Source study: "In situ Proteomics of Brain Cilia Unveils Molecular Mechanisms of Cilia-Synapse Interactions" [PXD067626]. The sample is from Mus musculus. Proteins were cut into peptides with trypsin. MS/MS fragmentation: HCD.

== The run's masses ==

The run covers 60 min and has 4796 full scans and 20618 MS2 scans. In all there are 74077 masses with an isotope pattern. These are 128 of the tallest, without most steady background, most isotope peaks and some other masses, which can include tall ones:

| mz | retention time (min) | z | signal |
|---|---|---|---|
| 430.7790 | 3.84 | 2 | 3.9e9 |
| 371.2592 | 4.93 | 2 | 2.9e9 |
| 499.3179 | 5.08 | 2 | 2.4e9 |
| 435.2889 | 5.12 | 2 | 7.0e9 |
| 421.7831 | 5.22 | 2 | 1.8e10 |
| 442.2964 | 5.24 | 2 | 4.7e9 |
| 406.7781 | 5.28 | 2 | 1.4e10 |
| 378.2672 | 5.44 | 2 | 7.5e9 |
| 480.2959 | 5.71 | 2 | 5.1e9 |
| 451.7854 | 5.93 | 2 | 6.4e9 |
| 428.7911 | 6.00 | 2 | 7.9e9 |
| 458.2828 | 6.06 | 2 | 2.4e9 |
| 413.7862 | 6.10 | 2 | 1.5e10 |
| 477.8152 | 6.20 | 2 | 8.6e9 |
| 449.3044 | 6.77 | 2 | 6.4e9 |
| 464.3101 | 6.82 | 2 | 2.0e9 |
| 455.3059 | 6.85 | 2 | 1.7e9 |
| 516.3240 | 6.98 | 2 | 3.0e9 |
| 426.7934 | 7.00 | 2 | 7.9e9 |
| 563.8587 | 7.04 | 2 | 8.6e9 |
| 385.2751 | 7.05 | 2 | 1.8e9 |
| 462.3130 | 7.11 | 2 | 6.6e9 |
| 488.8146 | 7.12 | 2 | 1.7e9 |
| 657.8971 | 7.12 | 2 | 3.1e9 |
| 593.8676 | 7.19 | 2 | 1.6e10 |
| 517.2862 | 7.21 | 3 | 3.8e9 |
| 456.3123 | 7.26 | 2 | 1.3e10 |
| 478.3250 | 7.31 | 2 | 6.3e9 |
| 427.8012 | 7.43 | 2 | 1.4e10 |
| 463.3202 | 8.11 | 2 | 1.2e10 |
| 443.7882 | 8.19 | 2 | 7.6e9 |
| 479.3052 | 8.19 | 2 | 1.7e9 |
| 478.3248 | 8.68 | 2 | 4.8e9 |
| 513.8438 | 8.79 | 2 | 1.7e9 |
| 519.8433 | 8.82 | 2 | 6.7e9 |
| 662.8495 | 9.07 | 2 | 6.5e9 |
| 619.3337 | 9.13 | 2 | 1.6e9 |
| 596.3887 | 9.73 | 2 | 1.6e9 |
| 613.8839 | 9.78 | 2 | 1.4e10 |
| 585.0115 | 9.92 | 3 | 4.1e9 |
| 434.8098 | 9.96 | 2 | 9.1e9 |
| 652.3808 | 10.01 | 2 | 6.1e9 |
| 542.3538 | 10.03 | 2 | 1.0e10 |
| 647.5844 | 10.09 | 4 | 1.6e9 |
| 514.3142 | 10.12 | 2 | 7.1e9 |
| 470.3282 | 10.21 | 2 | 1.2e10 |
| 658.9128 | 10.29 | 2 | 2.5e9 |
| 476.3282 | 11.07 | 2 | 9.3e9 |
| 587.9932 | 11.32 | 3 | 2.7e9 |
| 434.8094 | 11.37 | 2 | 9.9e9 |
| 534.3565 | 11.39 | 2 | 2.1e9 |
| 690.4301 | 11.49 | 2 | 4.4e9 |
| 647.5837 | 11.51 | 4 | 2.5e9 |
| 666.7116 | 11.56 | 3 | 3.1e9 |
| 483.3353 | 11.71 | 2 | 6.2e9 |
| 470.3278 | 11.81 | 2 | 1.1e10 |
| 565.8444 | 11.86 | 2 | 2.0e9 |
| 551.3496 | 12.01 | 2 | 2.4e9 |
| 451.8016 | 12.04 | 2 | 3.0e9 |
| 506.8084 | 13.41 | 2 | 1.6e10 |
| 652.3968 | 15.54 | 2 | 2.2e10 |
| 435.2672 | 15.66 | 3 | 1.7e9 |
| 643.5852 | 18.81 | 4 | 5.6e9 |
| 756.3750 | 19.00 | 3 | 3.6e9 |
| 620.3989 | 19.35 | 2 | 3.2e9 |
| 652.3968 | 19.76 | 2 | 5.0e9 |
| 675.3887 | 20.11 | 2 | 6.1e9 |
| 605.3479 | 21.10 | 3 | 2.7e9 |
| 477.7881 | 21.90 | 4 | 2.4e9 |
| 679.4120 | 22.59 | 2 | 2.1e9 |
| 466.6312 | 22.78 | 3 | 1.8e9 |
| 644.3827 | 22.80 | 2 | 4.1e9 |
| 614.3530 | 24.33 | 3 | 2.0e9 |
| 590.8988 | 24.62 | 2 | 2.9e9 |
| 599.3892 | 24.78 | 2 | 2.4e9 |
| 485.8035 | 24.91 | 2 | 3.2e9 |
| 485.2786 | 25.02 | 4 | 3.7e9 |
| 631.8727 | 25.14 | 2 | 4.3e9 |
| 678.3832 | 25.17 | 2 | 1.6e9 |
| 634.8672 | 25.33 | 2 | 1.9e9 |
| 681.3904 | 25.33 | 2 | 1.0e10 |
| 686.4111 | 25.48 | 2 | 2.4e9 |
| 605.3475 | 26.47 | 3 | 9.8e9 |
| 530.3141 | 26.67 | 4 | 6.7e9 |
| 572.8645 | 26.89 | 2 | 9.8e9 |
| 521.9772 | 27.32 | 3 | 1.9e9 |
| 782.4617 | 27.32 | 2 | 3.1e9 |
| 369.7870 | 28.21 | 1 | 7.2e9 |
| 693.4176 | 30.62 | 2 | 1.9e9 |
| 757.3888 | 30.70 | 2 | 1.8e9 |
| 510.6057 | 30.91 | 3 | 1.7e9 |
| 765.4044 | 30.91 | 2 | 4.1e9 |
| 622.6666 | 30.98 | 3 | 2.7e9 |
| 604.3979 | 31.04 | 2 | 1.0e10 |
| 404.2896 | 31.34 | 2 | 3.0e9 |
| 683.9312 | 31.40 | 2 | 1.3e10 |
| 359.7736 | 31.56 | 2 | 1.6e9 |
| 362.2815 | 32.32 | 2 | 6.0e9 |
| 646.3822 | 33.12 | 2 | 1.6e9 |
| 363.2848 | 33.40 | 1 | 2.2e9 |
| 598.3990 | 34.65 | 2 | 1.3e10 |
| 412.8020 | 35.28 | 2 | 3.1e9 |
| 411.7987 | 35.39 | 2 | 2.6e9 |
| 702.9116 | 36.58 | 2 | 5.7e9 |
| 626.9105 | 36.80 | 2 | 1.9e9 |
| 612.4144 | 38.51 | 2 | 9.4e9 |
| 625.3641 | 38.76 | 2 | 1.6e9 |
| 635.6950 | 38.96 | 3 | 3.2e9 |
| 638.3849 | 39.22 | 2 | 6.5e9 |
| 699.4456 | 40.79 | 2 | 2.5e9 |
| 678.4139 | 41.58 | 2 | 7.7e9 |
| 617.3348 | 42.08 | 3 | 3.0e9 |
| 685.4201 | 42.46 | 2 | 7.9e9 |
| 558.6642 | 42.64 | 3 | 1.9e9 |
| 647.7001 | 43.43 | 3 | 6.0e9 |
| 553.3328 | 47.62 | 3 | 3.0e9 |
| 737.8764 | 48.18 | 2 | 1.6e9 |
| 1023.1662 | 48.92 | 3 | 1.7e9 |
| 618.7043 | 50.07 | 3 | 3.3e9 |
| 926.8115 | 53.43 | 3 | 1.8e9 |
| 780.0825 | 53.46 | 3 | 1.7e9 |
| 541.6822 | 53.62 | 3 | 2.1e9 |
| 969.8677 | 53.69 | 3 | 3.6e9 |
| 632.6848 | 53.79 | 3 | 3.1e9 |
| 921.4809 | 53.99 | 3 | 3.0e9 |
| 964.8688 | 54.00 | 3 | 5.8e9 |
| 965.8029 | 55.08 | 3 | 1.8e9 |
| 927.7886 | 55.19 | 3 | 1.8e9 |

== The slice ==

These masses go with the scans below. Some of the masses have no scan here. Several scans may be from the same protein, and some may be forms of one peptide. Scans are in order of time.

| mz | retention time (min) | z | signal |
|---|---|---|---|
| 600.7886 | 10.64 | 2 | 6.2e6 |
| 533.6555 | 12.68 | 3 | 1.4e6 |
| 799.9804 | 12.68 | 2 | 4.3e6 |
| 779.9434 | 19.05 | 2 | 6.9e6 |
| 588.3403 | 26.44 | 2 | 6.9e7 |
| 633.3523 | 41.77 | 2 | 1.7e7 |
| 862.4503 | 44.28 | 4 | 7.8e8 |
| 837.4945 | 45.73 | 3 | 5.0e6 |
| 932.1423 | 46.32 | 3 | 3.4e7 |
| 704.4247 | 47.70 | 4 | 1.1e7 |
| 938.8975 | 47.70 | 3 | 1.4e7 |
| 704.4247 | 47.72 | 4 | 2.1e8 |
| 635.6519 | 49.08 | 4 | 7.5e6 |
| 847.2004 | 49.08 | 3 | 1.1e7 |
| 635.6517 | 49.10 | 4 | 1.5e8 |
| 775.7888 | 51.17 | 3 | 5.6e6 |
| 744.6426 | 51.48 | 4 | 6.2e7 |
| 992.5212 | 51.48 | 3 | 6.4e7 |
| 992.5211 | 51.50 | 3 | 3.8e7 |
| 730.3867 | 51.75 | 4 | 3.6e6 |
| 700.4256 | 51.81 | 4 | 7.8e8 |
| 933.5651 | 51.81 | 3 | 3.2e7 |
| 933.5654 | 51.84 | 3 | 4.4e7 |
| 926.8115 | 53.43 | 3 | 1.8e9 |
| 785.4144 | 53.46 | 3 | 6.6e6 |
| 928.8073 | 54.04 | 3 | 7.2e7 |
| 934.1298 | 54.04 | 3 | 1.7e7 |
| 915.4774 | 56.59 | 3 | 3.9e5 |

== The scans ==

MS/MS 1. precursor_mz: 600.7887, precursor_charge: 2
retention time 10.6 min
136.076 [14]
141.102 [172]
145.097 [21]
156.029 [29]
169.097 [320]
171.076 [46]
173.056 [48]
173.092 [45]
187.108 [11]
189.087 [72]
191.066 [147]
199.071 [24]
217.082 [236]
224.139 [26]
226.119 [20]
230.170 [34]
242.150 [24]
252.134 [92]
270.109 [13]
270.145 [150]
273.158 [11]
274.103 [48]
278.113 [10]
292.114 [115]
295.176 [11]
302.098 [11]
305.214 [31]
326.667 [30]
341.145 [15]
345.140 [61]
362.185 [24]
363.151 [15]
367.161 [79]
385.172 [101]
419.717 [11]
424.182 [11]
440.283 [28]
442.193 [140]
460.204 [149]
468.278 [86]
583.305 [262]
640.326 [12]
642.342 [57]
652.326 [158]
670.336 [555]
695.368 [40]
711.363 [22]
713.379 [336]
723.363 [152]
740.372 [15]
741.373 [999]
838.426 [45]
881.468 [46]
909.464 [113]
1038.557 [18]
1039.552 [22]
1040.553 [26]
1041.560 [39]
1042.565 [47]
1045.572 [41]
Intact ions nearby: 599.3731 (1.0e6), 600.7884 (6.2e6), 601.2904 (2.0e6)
Labelled peaks:
- y2 +DG, 191.066
- y3 +T, 292.114
- y4 +A, 363.151
- y5 +P, 460.204
- b1 +[+304.2071]-Y, 468.278
- b2 +D, 583.305
- b3 +S, 670.336
- b4 +A, 741.373
- b5 +P, 838.426
- b6 +A, 909.464
- y2-H2O, 173.056
- y3-H2O, 274.103
- y4-H2O, 345.140
- y5-H2O, 442.193
- b3-H2O, 652.326
- b4-H2O, 723.363
- a1, 440.283
- a3, 642.342
- a4, 713.379
- a6, 881.468
- int. AP-CO, 141.102
- int. AT-CO, 145.097
- int. AP, 169.097
- int. AT, 173.092
- int. TD-CO, 189.087
- int. TD-H2O, 199.071
- int. TD, 217.082
- int. PAT-H2O, 252.134
- int. PAT, 270.145
- int. PATD, 385.172
- Y immonium, 136.076
- tag ion, 305.214
First choice: [+304.2071]-YDSAPATDG
Estimated probability: 99%

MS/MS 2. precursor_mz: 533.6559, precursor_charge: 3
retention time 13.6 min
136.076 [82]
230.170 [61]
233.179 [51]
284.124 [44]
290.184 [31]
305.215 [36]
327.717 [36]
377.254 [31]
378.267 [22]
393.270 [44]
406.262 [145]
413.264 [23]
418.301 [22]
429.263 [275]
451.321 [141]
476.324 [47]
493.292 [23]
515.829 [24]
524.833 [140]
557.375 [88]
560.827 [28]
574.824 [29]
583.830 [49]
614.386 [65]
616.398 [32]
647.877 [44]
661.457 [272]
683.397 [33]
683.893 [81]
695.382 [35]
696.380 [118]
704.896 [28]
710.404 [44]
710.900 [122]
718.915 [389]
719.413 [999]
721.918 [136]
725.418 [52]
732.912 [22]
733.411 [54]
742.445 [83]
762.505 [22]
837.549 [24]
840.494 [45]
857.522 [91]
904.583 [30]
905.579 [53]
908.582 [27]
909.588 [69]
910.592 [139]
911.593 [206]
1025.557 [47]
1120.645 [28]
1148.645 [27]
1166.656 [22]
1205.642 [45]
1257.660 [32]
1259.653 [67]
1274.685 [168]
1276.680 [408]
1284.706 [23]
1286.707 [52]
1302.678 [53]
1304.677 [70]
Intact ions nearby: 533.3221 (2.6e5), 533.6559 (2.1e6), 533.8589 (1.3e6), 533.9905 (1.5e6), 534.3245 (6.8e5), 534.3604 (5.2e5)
Labelled peaks:
- y1 +K[+304.2071], 451.321
- y2 +Y, 614.386
- y3 +Q, 742.445
- y6 +PAD, 1025.557
- b1 +[+304.2071]-I, 418.301
- b5, 857.522
- b5^2, 429.263
- b6^2 +Q, 493.292
- b7 +Y, 1148.645
- b7^2, 574.824
- y3-NH3, 725.418
- b2-NH3, 557.375
- b3-NH3^2, 327.717
- b5-NH3, 840.494
- a7, 1120.645
- Y immonium, 136.076
- tag ion, 305.215
First choice: [+304.2071]-IRPADQYK[+304.2071]
Estimated probability: 98%

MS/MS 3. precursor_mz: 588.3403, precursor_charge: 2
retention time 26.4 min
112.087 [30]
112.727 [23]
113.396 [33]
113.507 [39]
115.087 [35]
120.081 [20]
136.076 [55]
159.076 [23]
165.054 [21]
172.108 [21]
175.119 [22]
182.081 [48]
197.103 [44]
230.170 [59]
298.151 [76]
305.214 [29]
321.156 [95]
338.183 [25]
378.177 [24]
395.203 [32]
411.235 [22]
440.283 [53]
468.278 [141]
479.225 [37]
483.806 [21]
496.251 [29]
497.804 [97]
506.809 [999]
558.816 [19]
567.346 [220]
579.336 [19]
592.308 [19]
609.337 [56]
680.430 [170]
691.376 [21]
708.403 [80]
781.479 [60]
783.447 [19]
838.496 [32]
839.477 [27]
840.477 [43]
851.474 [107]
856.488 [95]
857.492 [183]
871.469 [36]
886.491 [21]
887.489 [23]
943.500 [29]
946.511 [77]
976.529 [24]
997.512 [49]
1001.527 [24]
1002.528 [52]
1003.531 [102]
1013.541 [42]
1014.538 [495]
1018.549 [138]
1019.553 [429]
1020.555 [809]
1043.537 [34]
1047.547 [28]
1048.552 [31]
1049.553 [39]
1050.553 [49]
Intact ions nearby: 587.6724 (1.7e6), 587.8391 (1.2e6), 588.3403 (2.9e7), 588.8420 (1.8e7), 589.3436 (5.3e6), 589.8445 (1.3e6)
Labelled peaks:
- y1 +Y, 182.081
- y2 +R, 338.183
- y3 +G, 395.203
- y4 +T, 496.251
- y5 +L, 609.337
- y6 +V, 708.403
- b1 +[+304.2071]-Y, 468.278
- b2 +V, 567.346
- b3 +L, 680.430
- b4 +T, 781.479
- b5 +G, 838.496
- b6^2 +R, 497.804
- y2-NH3, 321.156
- y3-NH3, 378.177
- y4-NH3, 479.225
- y5-NH3, 592.308
- y6-NH3, 691.376
- a1, 440.283
- prec-H2O^2, 579.336
- R-NH3 immonium, 112.087
- Y immonium, 136.076
- tag ion, 305.214
First choice: [+304.2071]-YVLTGRY
Estimated probability: 99%

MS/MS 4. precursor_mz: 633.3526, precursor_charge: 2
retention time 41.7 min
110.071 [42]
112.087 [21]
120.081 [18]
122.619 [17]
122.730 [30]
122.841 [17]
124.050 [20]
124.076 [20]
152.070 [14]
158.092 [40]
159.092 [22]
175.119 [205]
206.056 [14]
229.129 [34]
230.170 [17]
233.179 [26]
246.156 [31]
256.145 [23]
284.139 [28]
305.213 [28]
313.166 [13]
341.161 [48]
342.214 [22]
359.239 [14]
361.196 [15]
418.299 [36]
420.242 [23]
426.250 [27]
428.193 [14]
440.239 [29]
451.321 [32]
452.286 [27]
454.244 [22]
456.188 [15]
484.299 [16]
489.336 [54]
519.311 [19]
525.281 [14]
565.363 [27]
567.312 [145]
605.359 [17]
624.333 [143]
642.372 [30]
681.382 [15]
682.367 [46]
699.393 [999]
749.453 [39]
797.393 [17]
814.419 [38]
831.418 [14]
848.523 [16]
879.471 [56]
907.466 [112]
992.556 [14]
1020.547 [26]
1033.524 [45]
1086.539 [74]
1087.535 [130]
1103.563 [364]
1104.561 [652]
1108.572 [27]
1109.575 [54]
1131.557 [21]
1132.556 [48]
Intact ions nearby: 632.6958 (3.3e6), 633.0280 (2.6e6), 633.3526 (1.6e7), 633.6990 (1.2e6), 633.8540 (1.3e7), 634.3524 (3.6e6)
Labelled peaks:
- y1 +R, 175.119
- y2 +A, 246.156
- y3 +I, 359.239
- y5 +PW, 642.372
- y6 +G, 699.393
- y7 +D, 814.419
- b1 +[+304.2071]-F, 452.286
- b2 +D, 567.312
- b3 +G, 624.333
- b5 +PW, 907.466
- b6 +I, 1020.547
- y1-NH3, 158.092
- y2-NH3, 229.129
- y3-NH3, 342.214
- y6-NH3, 682.367
- y7-NH3, 797.393
- a5, 879.471
- a6, 992.556
- int. PW-CO, 256.145
- int. PW, 284.139
- int. GPW, 341.161
- int. GPWI, 454.244
- int. DGPW, 456.188
- R-NH3 immonium, 112.087
- F immonium, 120.081
- W immonium, 159.092
- tag ion, 305.213
First choice: [+304.2071]-FDGPWIAR
Estimated probability: 99%

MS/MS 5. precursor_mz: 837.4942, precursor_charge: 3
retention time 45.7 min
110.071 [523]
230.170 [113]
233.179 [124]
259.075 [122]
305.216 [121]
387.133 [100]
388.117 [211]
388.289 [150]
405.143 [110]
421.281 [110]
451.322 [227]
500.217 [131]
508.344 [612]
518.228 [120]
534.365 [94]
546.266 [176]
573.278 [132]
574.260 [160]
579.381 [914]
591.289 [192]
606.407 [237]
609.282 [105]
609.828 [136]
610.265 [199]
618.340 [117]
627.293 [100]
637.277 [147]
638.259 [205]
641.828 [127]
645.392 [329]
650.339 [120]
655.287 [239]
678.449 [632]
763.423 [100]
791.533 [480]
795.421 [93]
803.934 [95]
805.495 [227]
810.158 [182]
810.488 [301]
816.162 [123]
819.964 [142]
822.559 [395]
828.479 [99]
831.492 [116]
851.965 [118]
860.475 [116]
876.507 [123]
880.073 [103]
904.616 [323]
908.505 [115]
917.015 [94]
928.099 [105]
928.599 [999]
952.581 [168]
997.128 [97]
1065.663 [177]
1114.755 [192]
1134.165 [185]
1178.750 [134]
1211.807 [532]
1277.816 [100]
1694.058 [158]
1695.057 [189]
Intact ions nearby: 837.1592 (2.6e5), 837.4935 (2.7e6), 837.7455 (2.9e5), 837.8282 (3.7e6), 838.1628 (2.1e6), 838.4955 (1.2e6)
Labelled peaks:
- y1 +K[+304.2071], 451.322
- y2 +G, 508.344
- y3 +A, 579.381
- y4 +V, 678.449
- y5 +L, 791.533
- y6 +L, 904.616
- y8 +PI, 1114.755
- y9 +P, 1211.807
- y9^2, 606.407
- y10^2 +K[+304.2071], 822.559
- y11^2 +D, 880.073
- y12^2 +P, 928.599
- y13^2 +H, 997.128
- b3 +QM[+15.9949]E, 405.143
- b4 +L, 518.228
- b5 +H, 655.287
- b8^2 +PDK[+304.2071], 650.339
- b11^2 +PPI, 803.934
- b12^2 +L, 860.475
- b13^2 +L, 917.015
- b2-NH3, 259.075
- b3-H2O, 387.133
- b3-NH3, 388.117
- b4-H2O, 500.217
- b5-CH4SO, 591.289
- b5-H2O, 637.277
- b5-NH3, 638.259
- b8-NH3^2, 641.828
- b11-NH3^2, 795.421
- b12-NH3^2, 851.965
- b13-NH3^2, 908.505
- a5, 627.293
- prec-CH4SO^3, 816.162
- prec-H2O^3, 831.492
- int. PPIL, 421.281
- int. PPILL, 534.365
- int. PDK[+304.2071], 645.392
- int. PDK[+304.2071]PPI, 952.581
- H immonium, 110.071
- tag ion, 305.216
First choice: QM[+15.9949]ELHPDK[+304.2071]PPILLVAGK[+304.2071]
Estimated probability: 99%

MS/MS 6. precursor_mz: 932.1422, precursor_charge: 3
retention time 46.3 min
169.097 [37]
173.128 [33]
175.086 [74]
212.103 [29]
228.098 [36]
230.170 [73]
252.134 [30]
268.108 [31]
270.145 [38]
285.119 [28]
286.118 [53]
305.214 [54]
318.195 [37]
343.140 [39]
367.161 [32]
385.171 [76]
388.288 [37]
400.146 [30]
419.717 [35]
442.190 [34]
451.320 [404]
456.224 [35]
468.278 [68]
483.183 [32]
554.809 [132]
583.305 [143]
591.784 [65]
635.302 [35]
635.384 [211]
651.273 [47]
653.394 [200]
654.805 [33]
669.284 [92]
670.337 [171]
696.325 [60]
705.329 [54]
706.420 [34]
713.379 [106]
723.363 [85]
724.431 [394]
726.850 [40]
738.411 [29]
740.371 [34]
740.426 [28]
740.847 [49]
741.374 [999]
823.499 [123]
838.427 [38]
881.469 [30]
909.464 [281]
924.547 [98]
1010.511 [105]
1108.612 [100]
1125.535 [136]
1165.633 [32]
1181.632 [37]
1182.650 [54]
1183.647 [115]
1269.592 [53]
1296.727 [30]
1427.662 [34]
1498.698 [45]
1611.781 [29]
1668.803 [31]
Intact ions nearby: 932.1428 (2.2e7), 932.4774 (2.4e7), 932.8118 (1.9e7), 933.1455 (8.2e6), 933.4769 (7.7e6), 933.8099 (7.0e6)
Against scan 1, this peptide measures about 1593.84 Da heavier. The peaks in common include scan 1's b1, b2, b3, b4, b5 and b6.
Labelled peaks:
- y1 +K[+304.2071], 451.320
- y3 +AW[+31.9898], 740.426
- y7, 1183.647
- y8 +L, 1296.727
- b1 +[+304.2071]-Y, 468.278
- b2 +D, 583.305
- b3 +S, 670.337
- b4 +A, 741.374
- b5 +P, 838.427
- b6 +A, 909.464
- b7 +T, 1010.511
- b8 +D, 1125.535
- b10 +GS, 1269.592
- b12 +GT, 1427.662
- b13 +A, 1498.698
- b14 +L, 1611.781
- b15 +G, 1668.803
- y6-H2O, 1108.612
- y6-H2O^2, 554.809
- y7-H2O, 1165.633
- b4-H2O, 723.363
- a4, 713.379
- a6, 881.469
- int. AP, 169.097
- int. PAT-H2O, 252.134
- int. PAT, 270.145
- int. PATD, 385.171
- int. PATDG, 442.190
- tag ion, 305.214
First choice: [+304.2071]-YDSAPATDGSGTALGWTVAW[+31.9898]K[+304.2071]
Estimated probability: 85%

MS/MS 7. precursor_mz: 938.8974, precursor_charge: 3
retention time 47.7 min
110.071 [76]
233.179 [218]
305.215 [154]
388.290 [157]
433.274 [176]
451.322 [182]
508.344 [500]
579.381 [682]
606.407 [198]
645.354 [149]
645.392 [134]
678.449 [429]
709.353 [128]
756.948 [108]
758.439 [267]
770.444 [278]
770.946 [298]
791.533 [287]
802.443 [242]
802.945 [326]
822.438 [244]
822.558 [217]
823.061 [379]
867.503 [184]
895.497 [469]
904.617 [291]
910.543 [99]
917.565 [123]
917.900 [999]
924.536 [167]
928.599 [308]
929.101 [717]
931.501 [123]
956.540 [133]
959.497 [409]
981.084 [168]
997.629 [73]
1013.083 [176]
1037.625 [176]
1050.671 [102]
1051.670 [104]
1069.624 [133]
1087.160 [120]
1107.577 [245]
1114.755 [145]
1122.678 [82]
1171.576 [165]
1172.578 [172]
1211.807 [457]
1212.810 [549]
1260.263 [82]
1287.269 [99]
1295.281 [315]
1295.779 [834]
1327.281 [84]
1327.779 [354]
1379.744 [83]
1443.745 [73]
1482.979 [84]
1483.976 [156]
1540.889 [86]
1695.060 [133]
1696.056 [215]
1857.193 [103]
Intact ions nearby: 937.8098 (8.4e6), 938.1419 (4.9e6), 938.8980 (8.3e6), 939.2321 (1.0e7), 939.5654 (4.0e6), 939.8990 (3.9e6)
Relative to scan 5, the neutral mass is about 304.21 Da heavier. Recurring here: scan 5's y4, y5, y6, y8, y9, y9^2, y10^2 and y12^2. Moved by the same mass, divided by the ion's charge: scan 5's b3 to 709.353, b4 to 822.438, b5 to 959.497, b8^2 to 802.443.
Labelled peaks:
- y1 +K[+304.2071], 451.322
- y2 +G, 508.344
- y3 +A, 579.381
- y4 +V, 678.449
- y5 +L, 791.533
- y6 +L, 904.617
- y8 +PI, 1114.755
- y9 +P, 1211.807
- y9^2, 606.407
- y10^2 +K[+304.2071], 822.558
- y12^2 +PD, 928.599
- b1 +[+304.2071]-Q, 433.274
- b3 +M[+15.9949]E, 709.353
- b4 +L, 822.438
- b5 +H, 959.497
- b7 +PD, 1171.576
- b8^2 +K[+304.2071], 802.443
- b3-CH4SO, 645.354
- b4-CH4SO, 758.439
- b5-CH4SO, 895.497
- b7-CH4SO, 1107.577
- a5, 931.501
- prec-CH4SO^3, 917.565
- int. PDK[+304.2071], 645.392
- H immonium, 110.071
- tag ion, 305.215
- b8^2 isotope, 802.945
- y10^2 isotope, 823.061
- b7 isotope, 1172.578
- y9 isotope, 1212.810
First choice: [+304.2071]-QM[+15.9949]ELHPDK[+304.2071]PPILLVAGK[+304.2071]
Estimated probability: 99%

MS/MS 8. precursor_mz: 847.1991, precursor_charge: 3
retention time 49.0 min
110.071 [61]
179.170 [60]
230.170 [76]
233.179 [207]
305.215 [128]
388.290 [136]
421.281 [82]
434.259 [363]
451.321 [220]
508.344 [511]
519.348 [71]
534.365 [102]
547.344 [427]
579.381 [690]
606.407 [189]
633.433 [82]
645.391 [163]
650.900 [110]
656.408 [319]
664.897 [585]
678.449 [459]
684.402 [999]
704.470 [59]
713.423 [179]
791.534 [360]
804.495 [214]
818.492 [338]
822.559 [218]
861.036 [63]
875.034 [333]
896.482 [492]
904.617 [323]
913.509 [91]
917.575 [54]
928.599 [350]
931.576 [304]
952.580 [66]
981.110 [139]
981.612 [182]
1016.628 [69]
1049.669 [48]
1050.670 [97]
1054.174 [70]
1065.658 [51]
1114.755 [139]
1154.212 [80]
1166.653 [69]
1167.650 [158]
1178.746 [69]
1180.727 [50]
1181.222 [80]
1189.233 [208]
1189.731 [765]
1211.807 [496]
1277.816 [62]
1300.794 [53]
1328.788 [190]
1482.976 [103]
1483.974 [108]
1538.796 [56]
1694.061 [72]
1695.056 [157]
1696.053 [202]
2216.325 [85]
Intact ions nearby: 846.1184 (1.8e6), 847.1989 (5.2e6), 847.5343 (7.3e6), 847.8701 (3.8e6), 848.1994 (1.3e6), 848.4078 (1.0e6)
Against scan 5, this peptide measures about 29.11 Da heavier. The peaks in common include scan 5's y4, y5, y6, y8, y9, y9^2, y10^2 and y12^2. Moved by the same mass, divided by the ion's charge: scan 5's b3 to 434.259 (b1 here), b4 to 547.344 (b2 here), b5 to 684.402 (b3 here), b8^2 to 664.897 (b6^2 here), b11^2 to 818.492 (b9^2 here).
Labelled peaks:
- y1 +K[+304.2071], 451.321
- y2 +G, 508.344
- y3 +A, 579.381
- y4 +V, 678.449
- y5 +L, 791.534
- y6 +L, 904.617
- y8 +PI, 1114.755
- y9 +P, 1211.807
- y9^2, 606.407
- y10^2 +K[+304.2071], 822.559
- y12^2 +PD, 928.599
- b1 +[+304.2071]-E, 434.259
- b2 +L, 547.344
- b3 +H, 684.402
- b5 +PD, 896.482
- b6 +K[+304.2071], 1328.788
- b6^2, 664.897
- b7^2 +P, 713.423
- b9^2 +PI, 818.492
- b10^2 +L, 875.034
- b11^2 +L, 931.576
- b12^2 +V, 981.110
- b13^2 +A, 1016.628
- a2, 519.348
- a3, 656.408
- a6, 1300.794
- int. PPIL, 421.281
- int. PPILL, 534.365
- int. PPILLV, 633.433
- int. PDK[+304.2071], 645.391
- int. PDK[+304.2071]PPI, 952.580
- H immonium, 110.071
- tag ion, 305.215
- b12^2 isotope, 981.612
First choice: [+304.2071]-ELHPDK[+304.2071]PPILLVAGK[+304.2071]
Estimated probability: 99%

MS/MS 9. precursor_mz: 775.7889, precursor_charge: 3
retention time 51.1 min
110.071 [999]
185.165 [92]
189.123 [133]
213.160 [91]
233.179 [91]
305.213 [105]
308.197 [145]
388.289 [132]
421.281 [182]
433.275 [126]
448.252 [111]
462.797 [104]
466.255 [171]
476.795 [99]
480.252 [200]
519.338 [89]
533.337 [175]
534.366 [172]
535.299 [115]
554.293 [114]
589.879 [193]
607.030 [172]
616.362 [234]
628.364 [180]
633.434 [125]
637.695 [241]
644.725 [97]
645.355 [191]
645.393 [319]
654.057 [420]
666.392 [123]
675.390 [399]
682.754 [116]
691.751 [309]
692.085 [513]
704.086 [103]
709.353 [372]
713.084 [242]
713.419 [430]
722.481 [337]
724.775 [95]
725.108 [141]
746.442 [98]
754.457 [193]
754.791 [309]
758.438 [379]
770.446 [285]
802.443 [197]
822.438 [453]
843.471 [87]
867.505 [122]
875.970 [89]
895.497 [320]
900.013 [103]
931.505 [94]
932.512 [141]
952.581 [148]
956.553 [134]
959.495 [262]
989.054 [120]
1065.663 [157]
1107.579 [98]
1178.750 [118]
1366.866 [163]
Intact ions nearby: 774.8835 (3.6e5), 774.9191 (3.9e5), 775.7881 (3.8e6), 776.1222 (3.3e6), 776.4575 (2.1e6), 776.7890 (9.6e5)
Against scan 7, this peptide measures about 489.33 Da lighter. Recurring here: scan 7's b1, b3, b4, b5 and b8^2. Shifted by that mass: that scan's y4 to 189.123 (y2 here), y9 to 722.481 (y7 here).
Labelled peaks:
- y2 +VA, 189.123
- y7, 722.481
- y10 +PDK[+304.2071], 1366.866
- b1 +[+304.2071]-Q, 433.275
- b3 +M[+15.9949]E, 709.353
- b4 +L, 822.438
- b5 +H, 959.495
- b5^2, 480.252
- b8^2 +PDK[+304.2071], 802.443
- b3-CH4SO, 645.355
- b4-CH4SO, 758.438
- b5-CH4SO, 895.497
- b7-CH4SO, 1107.579
- a5, 931.505
- prec-CH4SO^3, 754.457
- int. PPI, 308.197
- int. PPIL, 421.281
- int. PPILL, 534.366
- int. PPILLV, 633.434
- int. PDK[+304.2071], 645.393
- int. PDK[+304.2071]PPI, 952.581
- H immonium, 110.071
- tag ion, 305.213
- prec-CH4SO^3 isotope, 754.791
First choice: [+304.2071]-QM[+15.9949]ELHPDK[+304.2071]PPILLVA
Estimated probability: 50%

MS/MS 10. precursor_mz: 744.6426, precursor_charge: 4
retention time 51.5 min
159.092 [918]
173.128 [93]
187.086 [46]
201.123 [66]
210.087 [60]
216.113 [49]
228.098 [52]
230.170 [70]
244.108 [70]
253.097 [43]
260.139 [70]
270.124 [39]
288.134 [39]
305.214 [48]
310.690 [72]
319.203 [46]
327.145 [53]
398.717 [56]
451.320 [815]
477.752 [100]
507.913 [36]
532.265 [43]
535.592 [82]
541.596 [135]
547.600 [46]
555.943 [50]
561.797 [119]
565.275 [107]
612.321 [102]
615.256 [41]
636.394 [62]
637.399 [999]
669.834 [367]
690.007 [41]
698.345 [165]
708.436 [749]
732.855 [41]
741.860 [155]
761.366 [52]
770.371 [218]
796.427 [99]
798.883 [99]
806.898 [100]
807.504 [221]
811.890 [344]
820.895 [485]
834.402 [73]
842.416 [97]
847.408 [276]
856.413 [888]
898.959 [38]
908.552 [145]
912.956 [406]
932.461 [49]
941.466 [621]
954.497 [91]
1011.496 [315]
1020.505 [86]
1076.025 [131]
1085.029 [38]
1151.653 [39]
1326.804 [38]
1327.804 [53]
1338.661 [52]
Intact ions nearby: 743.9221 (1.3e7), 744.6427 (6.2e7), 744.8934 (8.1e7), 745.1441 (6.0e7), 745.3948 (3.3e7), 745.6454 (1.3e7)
Labelled peaks:
- y1 +K[+304.2071], 451.320
- y2 +W, 637.399
- y2^2, 319.203
- y3 +A, 708.436
- y4 +V, 807.504
- y5 +T, 908.552
- y7 +GW, 1151.653
- b4, 796.427
- b4^2, 398.717
- b6 +SA, 954.497
- b6^2, 477.752
- b8^2 +PA, 561.797
- b9^2 +T, 612.321
- b10 +D, 1338.661
- b10^2, 669.834
- b11^2 +G, 698.345
- b12^2 +S, 741.860
- b13^2 +G, 770.371
- b14^2 +T, 820.895
- b15^2 +A, 856.413
- b16^2 +L, 912.956
- b17^2 +G, 941.466
- b19^2 +WT, 1085.029
- y2-NH3^2, 310.690
- b12-H2O^2, 732.855
- b13-H2O^2, 761.366
- b14-H2O^2, 811.890
- b15-H2O^2, 847.408
- b17-H2O^2, 932.461
- b19-H2O^2, 1076.025
- int. TV-CO, 173.128
- int. TV, 201.123
- int. GW-CO, 216.113
- int. GW, 244.108
- int. WT-CO, 260.139
- int. WT-H2O, 270.124
- int. WT, 288.134
- W immonium, 159.092
- tag ion, 305.214
First choice: [+304.2071]-GRYDSAPATDGSGTALGWTVAWK[+304.2071]
Estimated probability: 99%

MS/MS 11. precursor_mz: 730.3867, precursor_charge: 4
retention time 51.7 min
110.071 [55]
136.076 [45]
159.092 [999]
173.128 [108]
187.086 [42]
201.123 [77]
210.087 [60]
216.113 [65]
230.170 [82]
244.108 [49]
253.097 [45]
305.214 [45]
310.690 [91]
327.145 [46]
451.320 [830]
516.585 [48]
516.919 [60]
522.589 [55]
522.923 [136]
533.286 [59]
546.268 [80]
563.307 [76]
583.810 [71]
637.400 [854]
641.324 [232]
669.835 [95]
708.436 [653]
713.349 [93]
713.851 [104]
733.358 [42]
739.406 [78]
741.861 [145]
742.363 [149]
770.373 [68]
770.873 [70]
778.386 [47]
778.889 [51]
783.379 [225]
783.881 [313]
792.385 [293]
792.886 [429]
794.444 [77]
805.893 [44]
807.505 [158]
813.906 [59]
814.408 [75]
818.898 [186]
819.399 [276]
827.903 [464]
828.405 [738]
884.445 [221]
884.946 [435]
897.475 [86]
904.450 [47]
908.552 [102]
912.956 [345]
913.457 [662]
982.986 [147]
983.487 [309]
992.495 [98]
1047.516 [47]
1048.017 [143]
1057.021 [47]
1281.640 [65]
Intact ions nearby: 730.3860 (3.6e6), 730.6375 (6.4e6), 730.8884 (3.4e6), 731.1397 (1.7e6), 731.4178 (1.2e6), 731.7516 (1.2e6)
Against scan 10, this peptide measures about 57.02 Da lighter. The peaks in common include scan 10's y1, y2, y3, y4 and y5. Shifted by that mass, divided by the ion's charge: scan 10's b4 to 739.406 (b3 here), b6 to 897.475 (b5 here), b8^2 to 533.286 (b7^2 here), b9^2 to 583.810 (b8^2 here), b10 to 1281.640 (b9 here).
Labelled peaks:
- y1 +K[+304.2071], 451.320
- y2 +W, 637.400
- y3 +A, 708.436
- y4 +V, 807.505
- y5 +T, 908.552
- b3 +[+304.2071]-RYD, 739.406
- b5 +SA, 897.475
- b7^2 +PA, 533.286
- b8^2 +T, 583.810
- b9 +D, 1281.640
- b9^2, 641.324
- b10^2 +G, 669.835
- b11^2 +S, 713.349
- b12^2 +G, 741.861
- b13^2 +T, 792.385
- b14^2 +A, 827.903
- b15^2 +L, 884.445
- b16^2 +G, 912.956
- y2-NH3^2, 310.690
- b13-H2O^2, 783.379
- b14-H2O^2, 818.898
- b16-NH3^2, 904.450
- b18-H2O^2, 1047.516
- int. TV-CO, 173.128
- int. TV, 201.123
- int. GW-CO, 216.113
- int. GW, 244.108
- Y immonium, 136.076
- W immonium, 159.092
- tag ion, 305.214
- b11^2 isotope, 713.851
- b12^2 isotope, 742.363
- b13-H2O^2 isotope, 783.881
- b13^2 isotope, 792.886
- b14-H2O^2 isotope, 819.399
- b14^2 isotope, 828.405
- b15^2 isotope, 884.946
- b16^2 isotope, 913.457
First choice: [+304.2071]-RYDSAPATDGSGTALGWTVAWK[+304.2071]
Estimated probability: 99%

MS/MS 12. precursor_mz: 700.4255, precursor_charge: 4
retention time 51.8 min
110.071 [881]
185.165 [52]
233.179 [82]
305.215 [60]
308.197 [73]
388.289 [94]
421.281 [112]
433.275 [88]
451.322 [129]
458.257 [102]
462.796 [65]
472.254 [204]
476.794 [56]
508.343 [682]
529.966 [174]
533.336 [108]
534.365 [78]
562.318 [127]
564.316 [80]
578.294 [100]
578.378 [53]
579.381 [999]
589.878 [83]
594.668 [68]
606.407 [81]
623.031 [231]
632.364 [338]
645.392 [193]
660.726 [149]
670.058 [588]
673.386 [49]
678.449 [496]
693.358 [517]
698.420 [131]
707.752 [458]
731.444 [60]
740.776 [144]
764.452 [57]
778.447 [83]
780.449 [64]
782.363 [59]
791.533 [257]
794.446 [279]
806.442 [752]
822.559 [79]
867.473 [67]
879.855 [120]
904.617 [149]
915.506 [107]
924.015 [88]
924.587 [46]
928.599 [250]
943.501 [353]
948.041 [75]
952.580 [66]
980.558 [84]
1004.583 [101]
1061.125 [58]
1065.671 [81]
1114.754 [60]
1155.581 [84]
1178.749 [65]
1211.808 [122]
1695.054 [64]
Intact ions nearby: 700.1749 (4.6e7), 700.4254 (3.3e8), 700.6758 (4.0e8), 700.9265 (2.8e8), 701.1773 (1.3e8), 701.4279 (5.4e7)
Against scan 7, this peptide measures about 16.00 Da lighter. Recurring here: that scan's y4, y5, y6, y8, y9, y9^2, y10^2 and y12^2. Moved by the same mass, divided by the ion's charge: that scan's b3 to 693.358, b4 to 806.442, b5 to 943.501, b7 to 1155.581, b8^2 to 794.446.
Labelled peaks:
- y1 +K[+304.2071], 451.322
- y2 +G, 508.343
- y3 +A, 579.381
- y4 +V, 678.449
- y5 +L, 791.533
- y6 +L, 904.617
- y8 +PI, 1114.754
- y9 +P, 1211.808
- y9^2, 606.407
- y10^2 +K[+304.2071], 822.559
- y12^2 +PD, 928.599
- b1 +[+304.2071]-Q, 433.275
- b2 +M, 564.316
- b3 +E, 693.358
- b4 +L, 806.442
- b5 +H, 943.501
- b5^2, 472.254
- b7 +PD, 1155.581
- b7^2, 578.294
- b8^2 +K[+304.2071], 794.446
- b8^3, 529.966
- b9^3 +P, 562.318
- b10^3 +P, 594.668
- b11^2 +I, 948.041
- b11^3, 632.364
- b12^2 +L, 1004.583
- b12^3, 670.058
- b13^2 +L, 1061.125
- b13^3, 707.752
- b14^3 +V, 740.776
- b15^3 +A, 764.452
- a4, 778.447
- a5, 915.506
- int. PPI, 308.197
- int. PPIL, 421.281
- int. PPILL, 534.365
- int. PDK[+304.2071], 645.392
- int. PDK[+304.2071]PPI, 952.580
- H immonium, 110.071
- tag ion, 305.215
First choice: [+304.2071]-QMELHPDK[+304.2071]PPILLVAGK[+304.2071]
Estimated probability: 99%

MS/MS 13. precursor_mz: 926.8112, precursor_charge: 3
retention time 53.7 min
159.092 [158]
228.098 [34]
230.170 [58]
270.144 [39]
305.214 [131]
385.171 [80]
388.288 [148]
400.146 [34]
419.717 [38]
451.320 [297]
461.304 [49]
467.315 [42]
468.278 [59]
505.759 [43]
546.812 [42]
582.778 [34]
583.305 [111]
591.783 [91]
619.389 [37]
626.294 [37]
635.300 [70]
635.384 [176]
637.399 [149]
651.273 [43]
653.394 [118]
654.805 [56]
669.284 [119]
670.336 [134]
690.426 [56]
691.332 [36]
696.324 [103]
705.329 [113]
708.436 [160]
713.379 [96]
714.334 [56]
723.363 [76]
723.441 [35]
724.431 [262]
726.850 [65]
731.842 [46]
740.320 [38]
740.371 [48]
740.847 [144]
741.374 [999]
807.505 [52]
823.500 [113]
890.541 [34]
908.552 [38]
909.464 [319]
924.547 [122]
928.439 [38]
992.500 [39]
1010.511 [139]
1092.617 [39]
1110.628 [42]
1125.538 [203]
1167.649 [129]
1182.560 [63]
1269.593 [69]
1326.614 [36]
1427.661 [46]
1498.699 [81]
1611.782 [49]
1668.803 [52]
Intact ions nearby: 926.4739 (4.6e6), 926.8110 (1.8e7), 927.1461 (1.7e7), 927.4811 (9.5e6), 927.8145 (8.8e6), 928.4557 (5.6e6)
Relative to scan 6, the neutral mass is about 15.99 Da lighter. Shared peaks include that scan's b7, b8, b10, b12, b13, b14, b15 and y1. Moved by the same mass: scan 6's y7 to 1167.649.
Labelled peaks:
- y1 +K[+304.2071], 451.320
- y2 +W, 637.399
- y3 +A, 708.436
- y4 +V, 807.505
- y5 +T, 908.552
- y6 +W[+15.9949], 1110.628
- y7 +G, 1167.649
- b1 +[+304.2071]-Y, 468.278
- b2 +D, 583.305
- b3 +S, 670.336
- b4 +A, 741.374
- b6 +PA, 909.464
- b7 +T, 1010.511
- b8 +D, 1125.538
- b9 +G, 1182.560
- b10 +S, 1269.593
- b11 +G, 1326.614
- b12 +T, 1427.661
- b13 +A, 1498.699
- b14 +L, 1611.782
- b15 +G, 1668.803
- y2-H2O, 619.389
- y3-H2O, 690.426
- y5-H2O, 890.541
- y6-H2O, 1092.617
- y6-H2O^2, 546.812
- b4-H2O, 723.363
- b7-H2O, 992.500
- a4, 713.379
- int. PAT, 270.144
- int. PATD, 385.171
- W immonium, 159.092
- tag ion, 305.214
First choice: [+304.2071]-YDSAPATDGSGTALGW[+15.9949]TVAWK[+304.2071]
Estimated probability: 70%

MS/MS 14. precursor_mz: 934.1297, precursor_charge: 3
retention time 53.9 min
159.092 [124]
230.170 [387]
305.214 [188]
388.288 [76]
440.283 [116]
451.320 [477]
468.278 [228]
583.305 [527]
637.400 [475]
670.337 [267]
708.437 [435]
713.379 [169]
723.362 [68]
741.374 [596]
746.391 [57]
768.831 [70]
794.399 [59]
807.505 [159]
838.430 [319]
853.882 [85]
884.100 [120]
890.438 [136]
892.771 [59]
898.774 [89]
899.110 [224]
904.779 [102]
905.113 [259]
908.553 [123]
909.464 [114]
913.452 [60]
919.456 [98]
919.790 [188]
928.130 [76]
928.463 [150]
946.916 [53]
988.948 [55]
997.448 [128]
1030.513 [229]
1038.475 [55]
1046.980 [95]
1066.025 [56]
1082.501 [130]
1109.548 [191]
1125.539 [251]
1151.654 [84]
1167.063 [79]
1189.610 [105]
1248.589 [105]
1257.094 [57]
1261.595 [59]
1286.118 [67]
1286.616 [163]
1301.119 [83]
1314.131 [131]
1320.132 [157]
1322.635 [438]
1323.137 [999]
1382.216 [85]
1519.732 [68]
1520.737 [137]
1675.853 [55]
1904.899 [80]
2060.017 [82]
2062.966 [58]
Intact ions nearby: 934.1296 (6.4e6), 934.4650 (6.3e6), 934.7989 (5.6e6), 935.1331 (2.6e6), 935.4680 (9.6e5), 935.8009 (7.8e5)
Labelled peaks: no ion series assigned
First choice: unidentified

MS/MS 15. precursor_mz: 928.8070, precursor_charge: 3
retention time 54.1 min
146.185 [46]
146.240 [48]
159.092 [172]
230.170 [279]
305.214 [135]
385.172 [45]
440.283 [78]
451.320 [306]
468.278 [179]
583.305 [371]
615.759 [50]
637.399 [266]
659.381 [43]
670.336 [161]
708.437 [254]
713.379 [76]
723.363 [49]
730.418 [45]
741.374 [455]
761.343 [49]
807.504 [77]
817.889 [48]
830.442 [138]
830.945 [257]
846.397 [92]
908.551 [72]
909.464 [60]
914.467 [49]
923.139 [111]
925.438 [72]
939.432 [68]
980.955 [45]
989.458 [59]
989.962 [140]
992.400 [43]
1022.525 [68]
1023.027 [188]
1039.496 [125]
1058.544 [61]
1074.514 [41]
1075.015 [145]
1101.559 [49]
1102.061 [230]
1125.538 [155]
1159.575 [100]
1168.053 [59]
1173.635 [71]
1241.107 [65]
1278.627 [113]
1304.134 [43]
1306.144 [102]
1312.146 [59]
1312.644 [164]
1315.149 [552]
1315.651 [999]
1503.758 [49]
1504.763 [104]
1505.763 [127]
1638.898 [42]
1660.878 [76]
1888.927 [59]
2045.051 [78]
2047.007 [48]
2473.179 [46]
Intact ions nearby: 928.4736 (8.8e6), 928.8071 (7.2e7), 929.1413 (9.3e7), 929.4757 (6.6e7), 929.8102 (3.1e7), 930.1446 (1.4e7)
Labelled peaks: no ion series assigned
First choice: none found

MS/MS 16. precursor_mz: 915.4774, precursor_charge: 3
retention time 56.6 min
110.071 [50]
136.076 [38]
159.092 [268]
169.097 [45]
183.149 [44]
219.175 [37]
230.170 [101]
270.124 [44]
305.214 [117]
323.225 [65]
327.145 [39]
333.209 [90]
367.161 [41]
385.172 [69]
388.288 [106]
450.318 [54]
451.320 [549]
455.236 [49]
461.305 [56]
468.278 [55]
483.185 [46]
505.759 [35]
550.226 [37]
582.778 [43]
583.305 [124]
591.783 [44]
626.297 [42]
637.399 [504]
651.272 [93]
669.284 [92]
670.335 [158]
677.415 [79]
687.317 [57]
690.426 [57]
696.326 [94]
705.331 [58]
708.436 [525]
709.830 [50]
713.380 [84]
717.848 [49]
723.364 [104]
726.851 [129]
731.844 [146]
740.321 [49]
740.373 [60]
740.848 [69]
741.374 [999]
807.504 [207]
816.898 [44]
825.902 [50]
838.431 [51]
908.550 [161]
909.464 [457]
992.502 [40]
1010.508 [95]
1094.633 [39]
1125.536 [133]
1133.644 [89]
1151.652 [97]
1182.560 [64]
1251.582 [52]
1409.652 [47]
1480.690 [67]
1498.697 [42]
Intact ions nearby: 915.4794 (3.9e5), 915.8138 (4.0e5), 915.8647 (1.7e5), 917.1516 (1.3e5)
Against scan 6, this peptide measures about 49.99 Da lighter. The peaks in common include that scan's b2, b3, b4, b5, b6, b7, b8 and y1.
Labelled peaks:
- y1 +K[+304.2071], 451.320
- y2 +W, 637.399
- y3 +A, 708.436
- y4 +V, 807.504
- y5 +T, 908.550
- y6 +W, 1094.633
- y7 +G, 1151.652
- b1 +[+304.2071]-Y, 468.278
- b2 +D, 583.305
- b3 +S, 670.335
- b4 +A, 741.374
- b5 +P, 838.431
- b6 +A, 909.464
- b7 +T, 1010.508
- b8 +D, 1125.536
- b9 +G, 1182.560
- b10 +S[-18.0106], 1251.582
- b12 +GT, 1409.652
- b13 +A, 1480.690
- y3-H2O, 690.426
- y7-H2O, 1133.644
- b4-H2O, 723.364
- b7-H2O, 992.502
- a4, 713.380
- int. AP, 169.097
- int. PATD, 385.172
- Y immonium, 136.076
- W immonium, 159.092
- tag ion, 305.214
First choice: [+304.2071]-YDSAPATDGS[-18.0106]GTALGWTVAWK[+304.2071]
Estimated probability: 75%
Alternatives: [+304.2071]-YDSAPATDGSGT[-18.0106]ALGWTVAWK[+304.2071], probability 15%
Same sequence; the site is what is uncertain.

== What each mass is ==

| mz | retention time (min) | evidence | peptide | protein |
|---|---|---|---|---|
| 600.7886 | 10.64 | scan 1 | [+304.2071]-YDSAPATDG | Streptavidin (P22629) of Streptomyces avidinii, a contaminant |
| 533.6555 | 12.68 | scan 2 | [+304.2071]-IRPADQYK[+304.2071] | Myo6 |
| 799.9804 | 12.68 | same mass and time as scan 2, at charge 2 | [+304.2071]-IRPADQYK[+304.2071] | Myo6 |
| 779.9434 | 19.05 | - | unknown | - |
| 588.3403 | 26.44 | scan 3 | [+304.2071]-YVLTGRY | Streptavidin (P22629) of Streptomyces avidinii, a contaminant |
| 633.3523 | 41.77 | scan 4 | [+304.2071]-FDGPWIAR | Myo6 |
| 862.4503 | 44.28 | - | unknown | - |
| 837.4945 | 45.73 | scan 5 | QM[+15.9949]ELHPDK[+304.2071]PPILLVAGK[+304.2071] | Myo6 |
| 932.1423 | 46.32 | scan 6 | [+304.2071]-YDSAPATDGSGTALGWTVAW[+31.9898]K[+304.2071] | Streptavidin (P22629) of Streptomyces avidinii, a contaminant |
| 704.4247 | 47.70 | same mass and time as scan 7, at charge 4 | [+304.2071]-QM[+15.9949]ELHPDK[+304.2071]PPILLVAGK[+304.2071] | Myo6 |
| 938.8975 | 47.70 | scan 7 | [+304.2071]-QM[+15.9949]ELHPDK[+304.2071]PPILLVAGK[+304.2071] | Myo6 |
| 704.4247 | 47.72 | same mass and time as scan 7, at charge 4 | [+304.2071]-QM[+15.9949]ELHPDK[+304.2071]PPILLVAGK[+304.2071] | Myo6 |
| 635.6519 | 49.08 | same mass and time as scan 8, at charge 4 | [+304.2071]-ELHPDK[+304.2071]PPILLVAGK[+304.2071] | Myo6 |
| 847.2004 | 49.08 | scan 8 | [+304.2071]-ELHPDK[+304.2071]PPILLVAGK[+304.2071] | Myo6 |
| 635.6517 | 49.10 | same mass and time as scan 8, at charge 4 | [+304.2071]-ELHPDK[+304.2071]PPILLVAGK[+304.2071] | Myo6 |
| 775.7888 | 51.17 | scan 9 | [+304.2071]-QM[+15.9949]ELHPDK[+304.2071]PPILLVA (uncertain) | Myo6, if the peptide is right |
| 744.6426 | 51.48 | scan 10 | [+304.2071]-GRYDSAPATDGSGTALGWTVAWK[+304.2071] | Streptavidin (P22629) of Streptomyces avidinii, a contaminant |
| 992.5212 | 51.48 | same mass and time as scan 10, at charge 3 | [+304.2071]-GRYDSAPATDGSGTALGWTVAWK[+304.2071] | Streptavidin (P22629) of Streptomyces avidinii, a contaminant |
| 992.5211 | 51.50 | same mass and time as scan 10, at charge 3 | [+304.2071]-GRYDSAPATDGSGTALGWTVAWK[+304.2071] | Streptavidin (P22629) of Streptomyces avidinii, a contaminant |
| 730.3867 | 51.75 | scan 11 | [+304.2071]-RYDSAPATDGSGTALGWTVAWK[+304.2071] | Streptavidin (P22629) of Streptomyces avidinii, a contaminant |
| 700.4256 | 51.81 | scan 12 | [+304.2071]-QMELHPDK[+304.2071]PPILLVAGK[+304.2071] | Myo6 |
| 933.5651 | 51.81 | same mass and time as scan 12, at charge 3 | [+304.2071]-QMELHPDK[+304.2071]PPILLVAGK[+304.2071] | Myo6 |
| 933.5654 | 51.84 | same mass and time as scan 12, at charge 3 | [+304.2071]-QMELHPDK[+304.2071]PPILLVAGK[+304.2071] | Myo6 |
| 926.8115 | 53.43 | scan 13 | [+304.2071]-YDSAPATDGSGTALGW[+15.9949]TVAWK[+304.2071] (uncertain) | Streptavidin (P22629) of Streptomyces avidinii, a contaminant, if the peptide is right |
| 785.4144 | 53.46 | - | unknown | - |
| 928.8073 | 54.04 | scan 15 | unknown | - |
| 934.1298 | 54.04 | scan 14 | unknown | - |
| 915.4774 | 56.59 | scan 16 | [+304.2071]-YDSAPATDGS[-18.0106]GTALGWTVAWK[+304.2071] (site uncertain) | Streptavidin (P22629) of Streptomyces avidinii, a contaminant |

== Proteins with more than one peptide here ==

- Scans 1, 3, 6, 10, 11 and 16: 5 peptides of Streptavidin (P22629, Streptomyces avidinii), a common contaminant. These scans cover residues 78-104 of its 183 residues. Scan 13 may belong here too.
- Scans 2, 4, 5, 7, 8 and 12: 4 peptides of Unconventional myosin-VI (Myo6, Q64331). These scans cover residues 1153-1160 and 1174-1198 of its 1262 residues. Scan 9 may belong here too.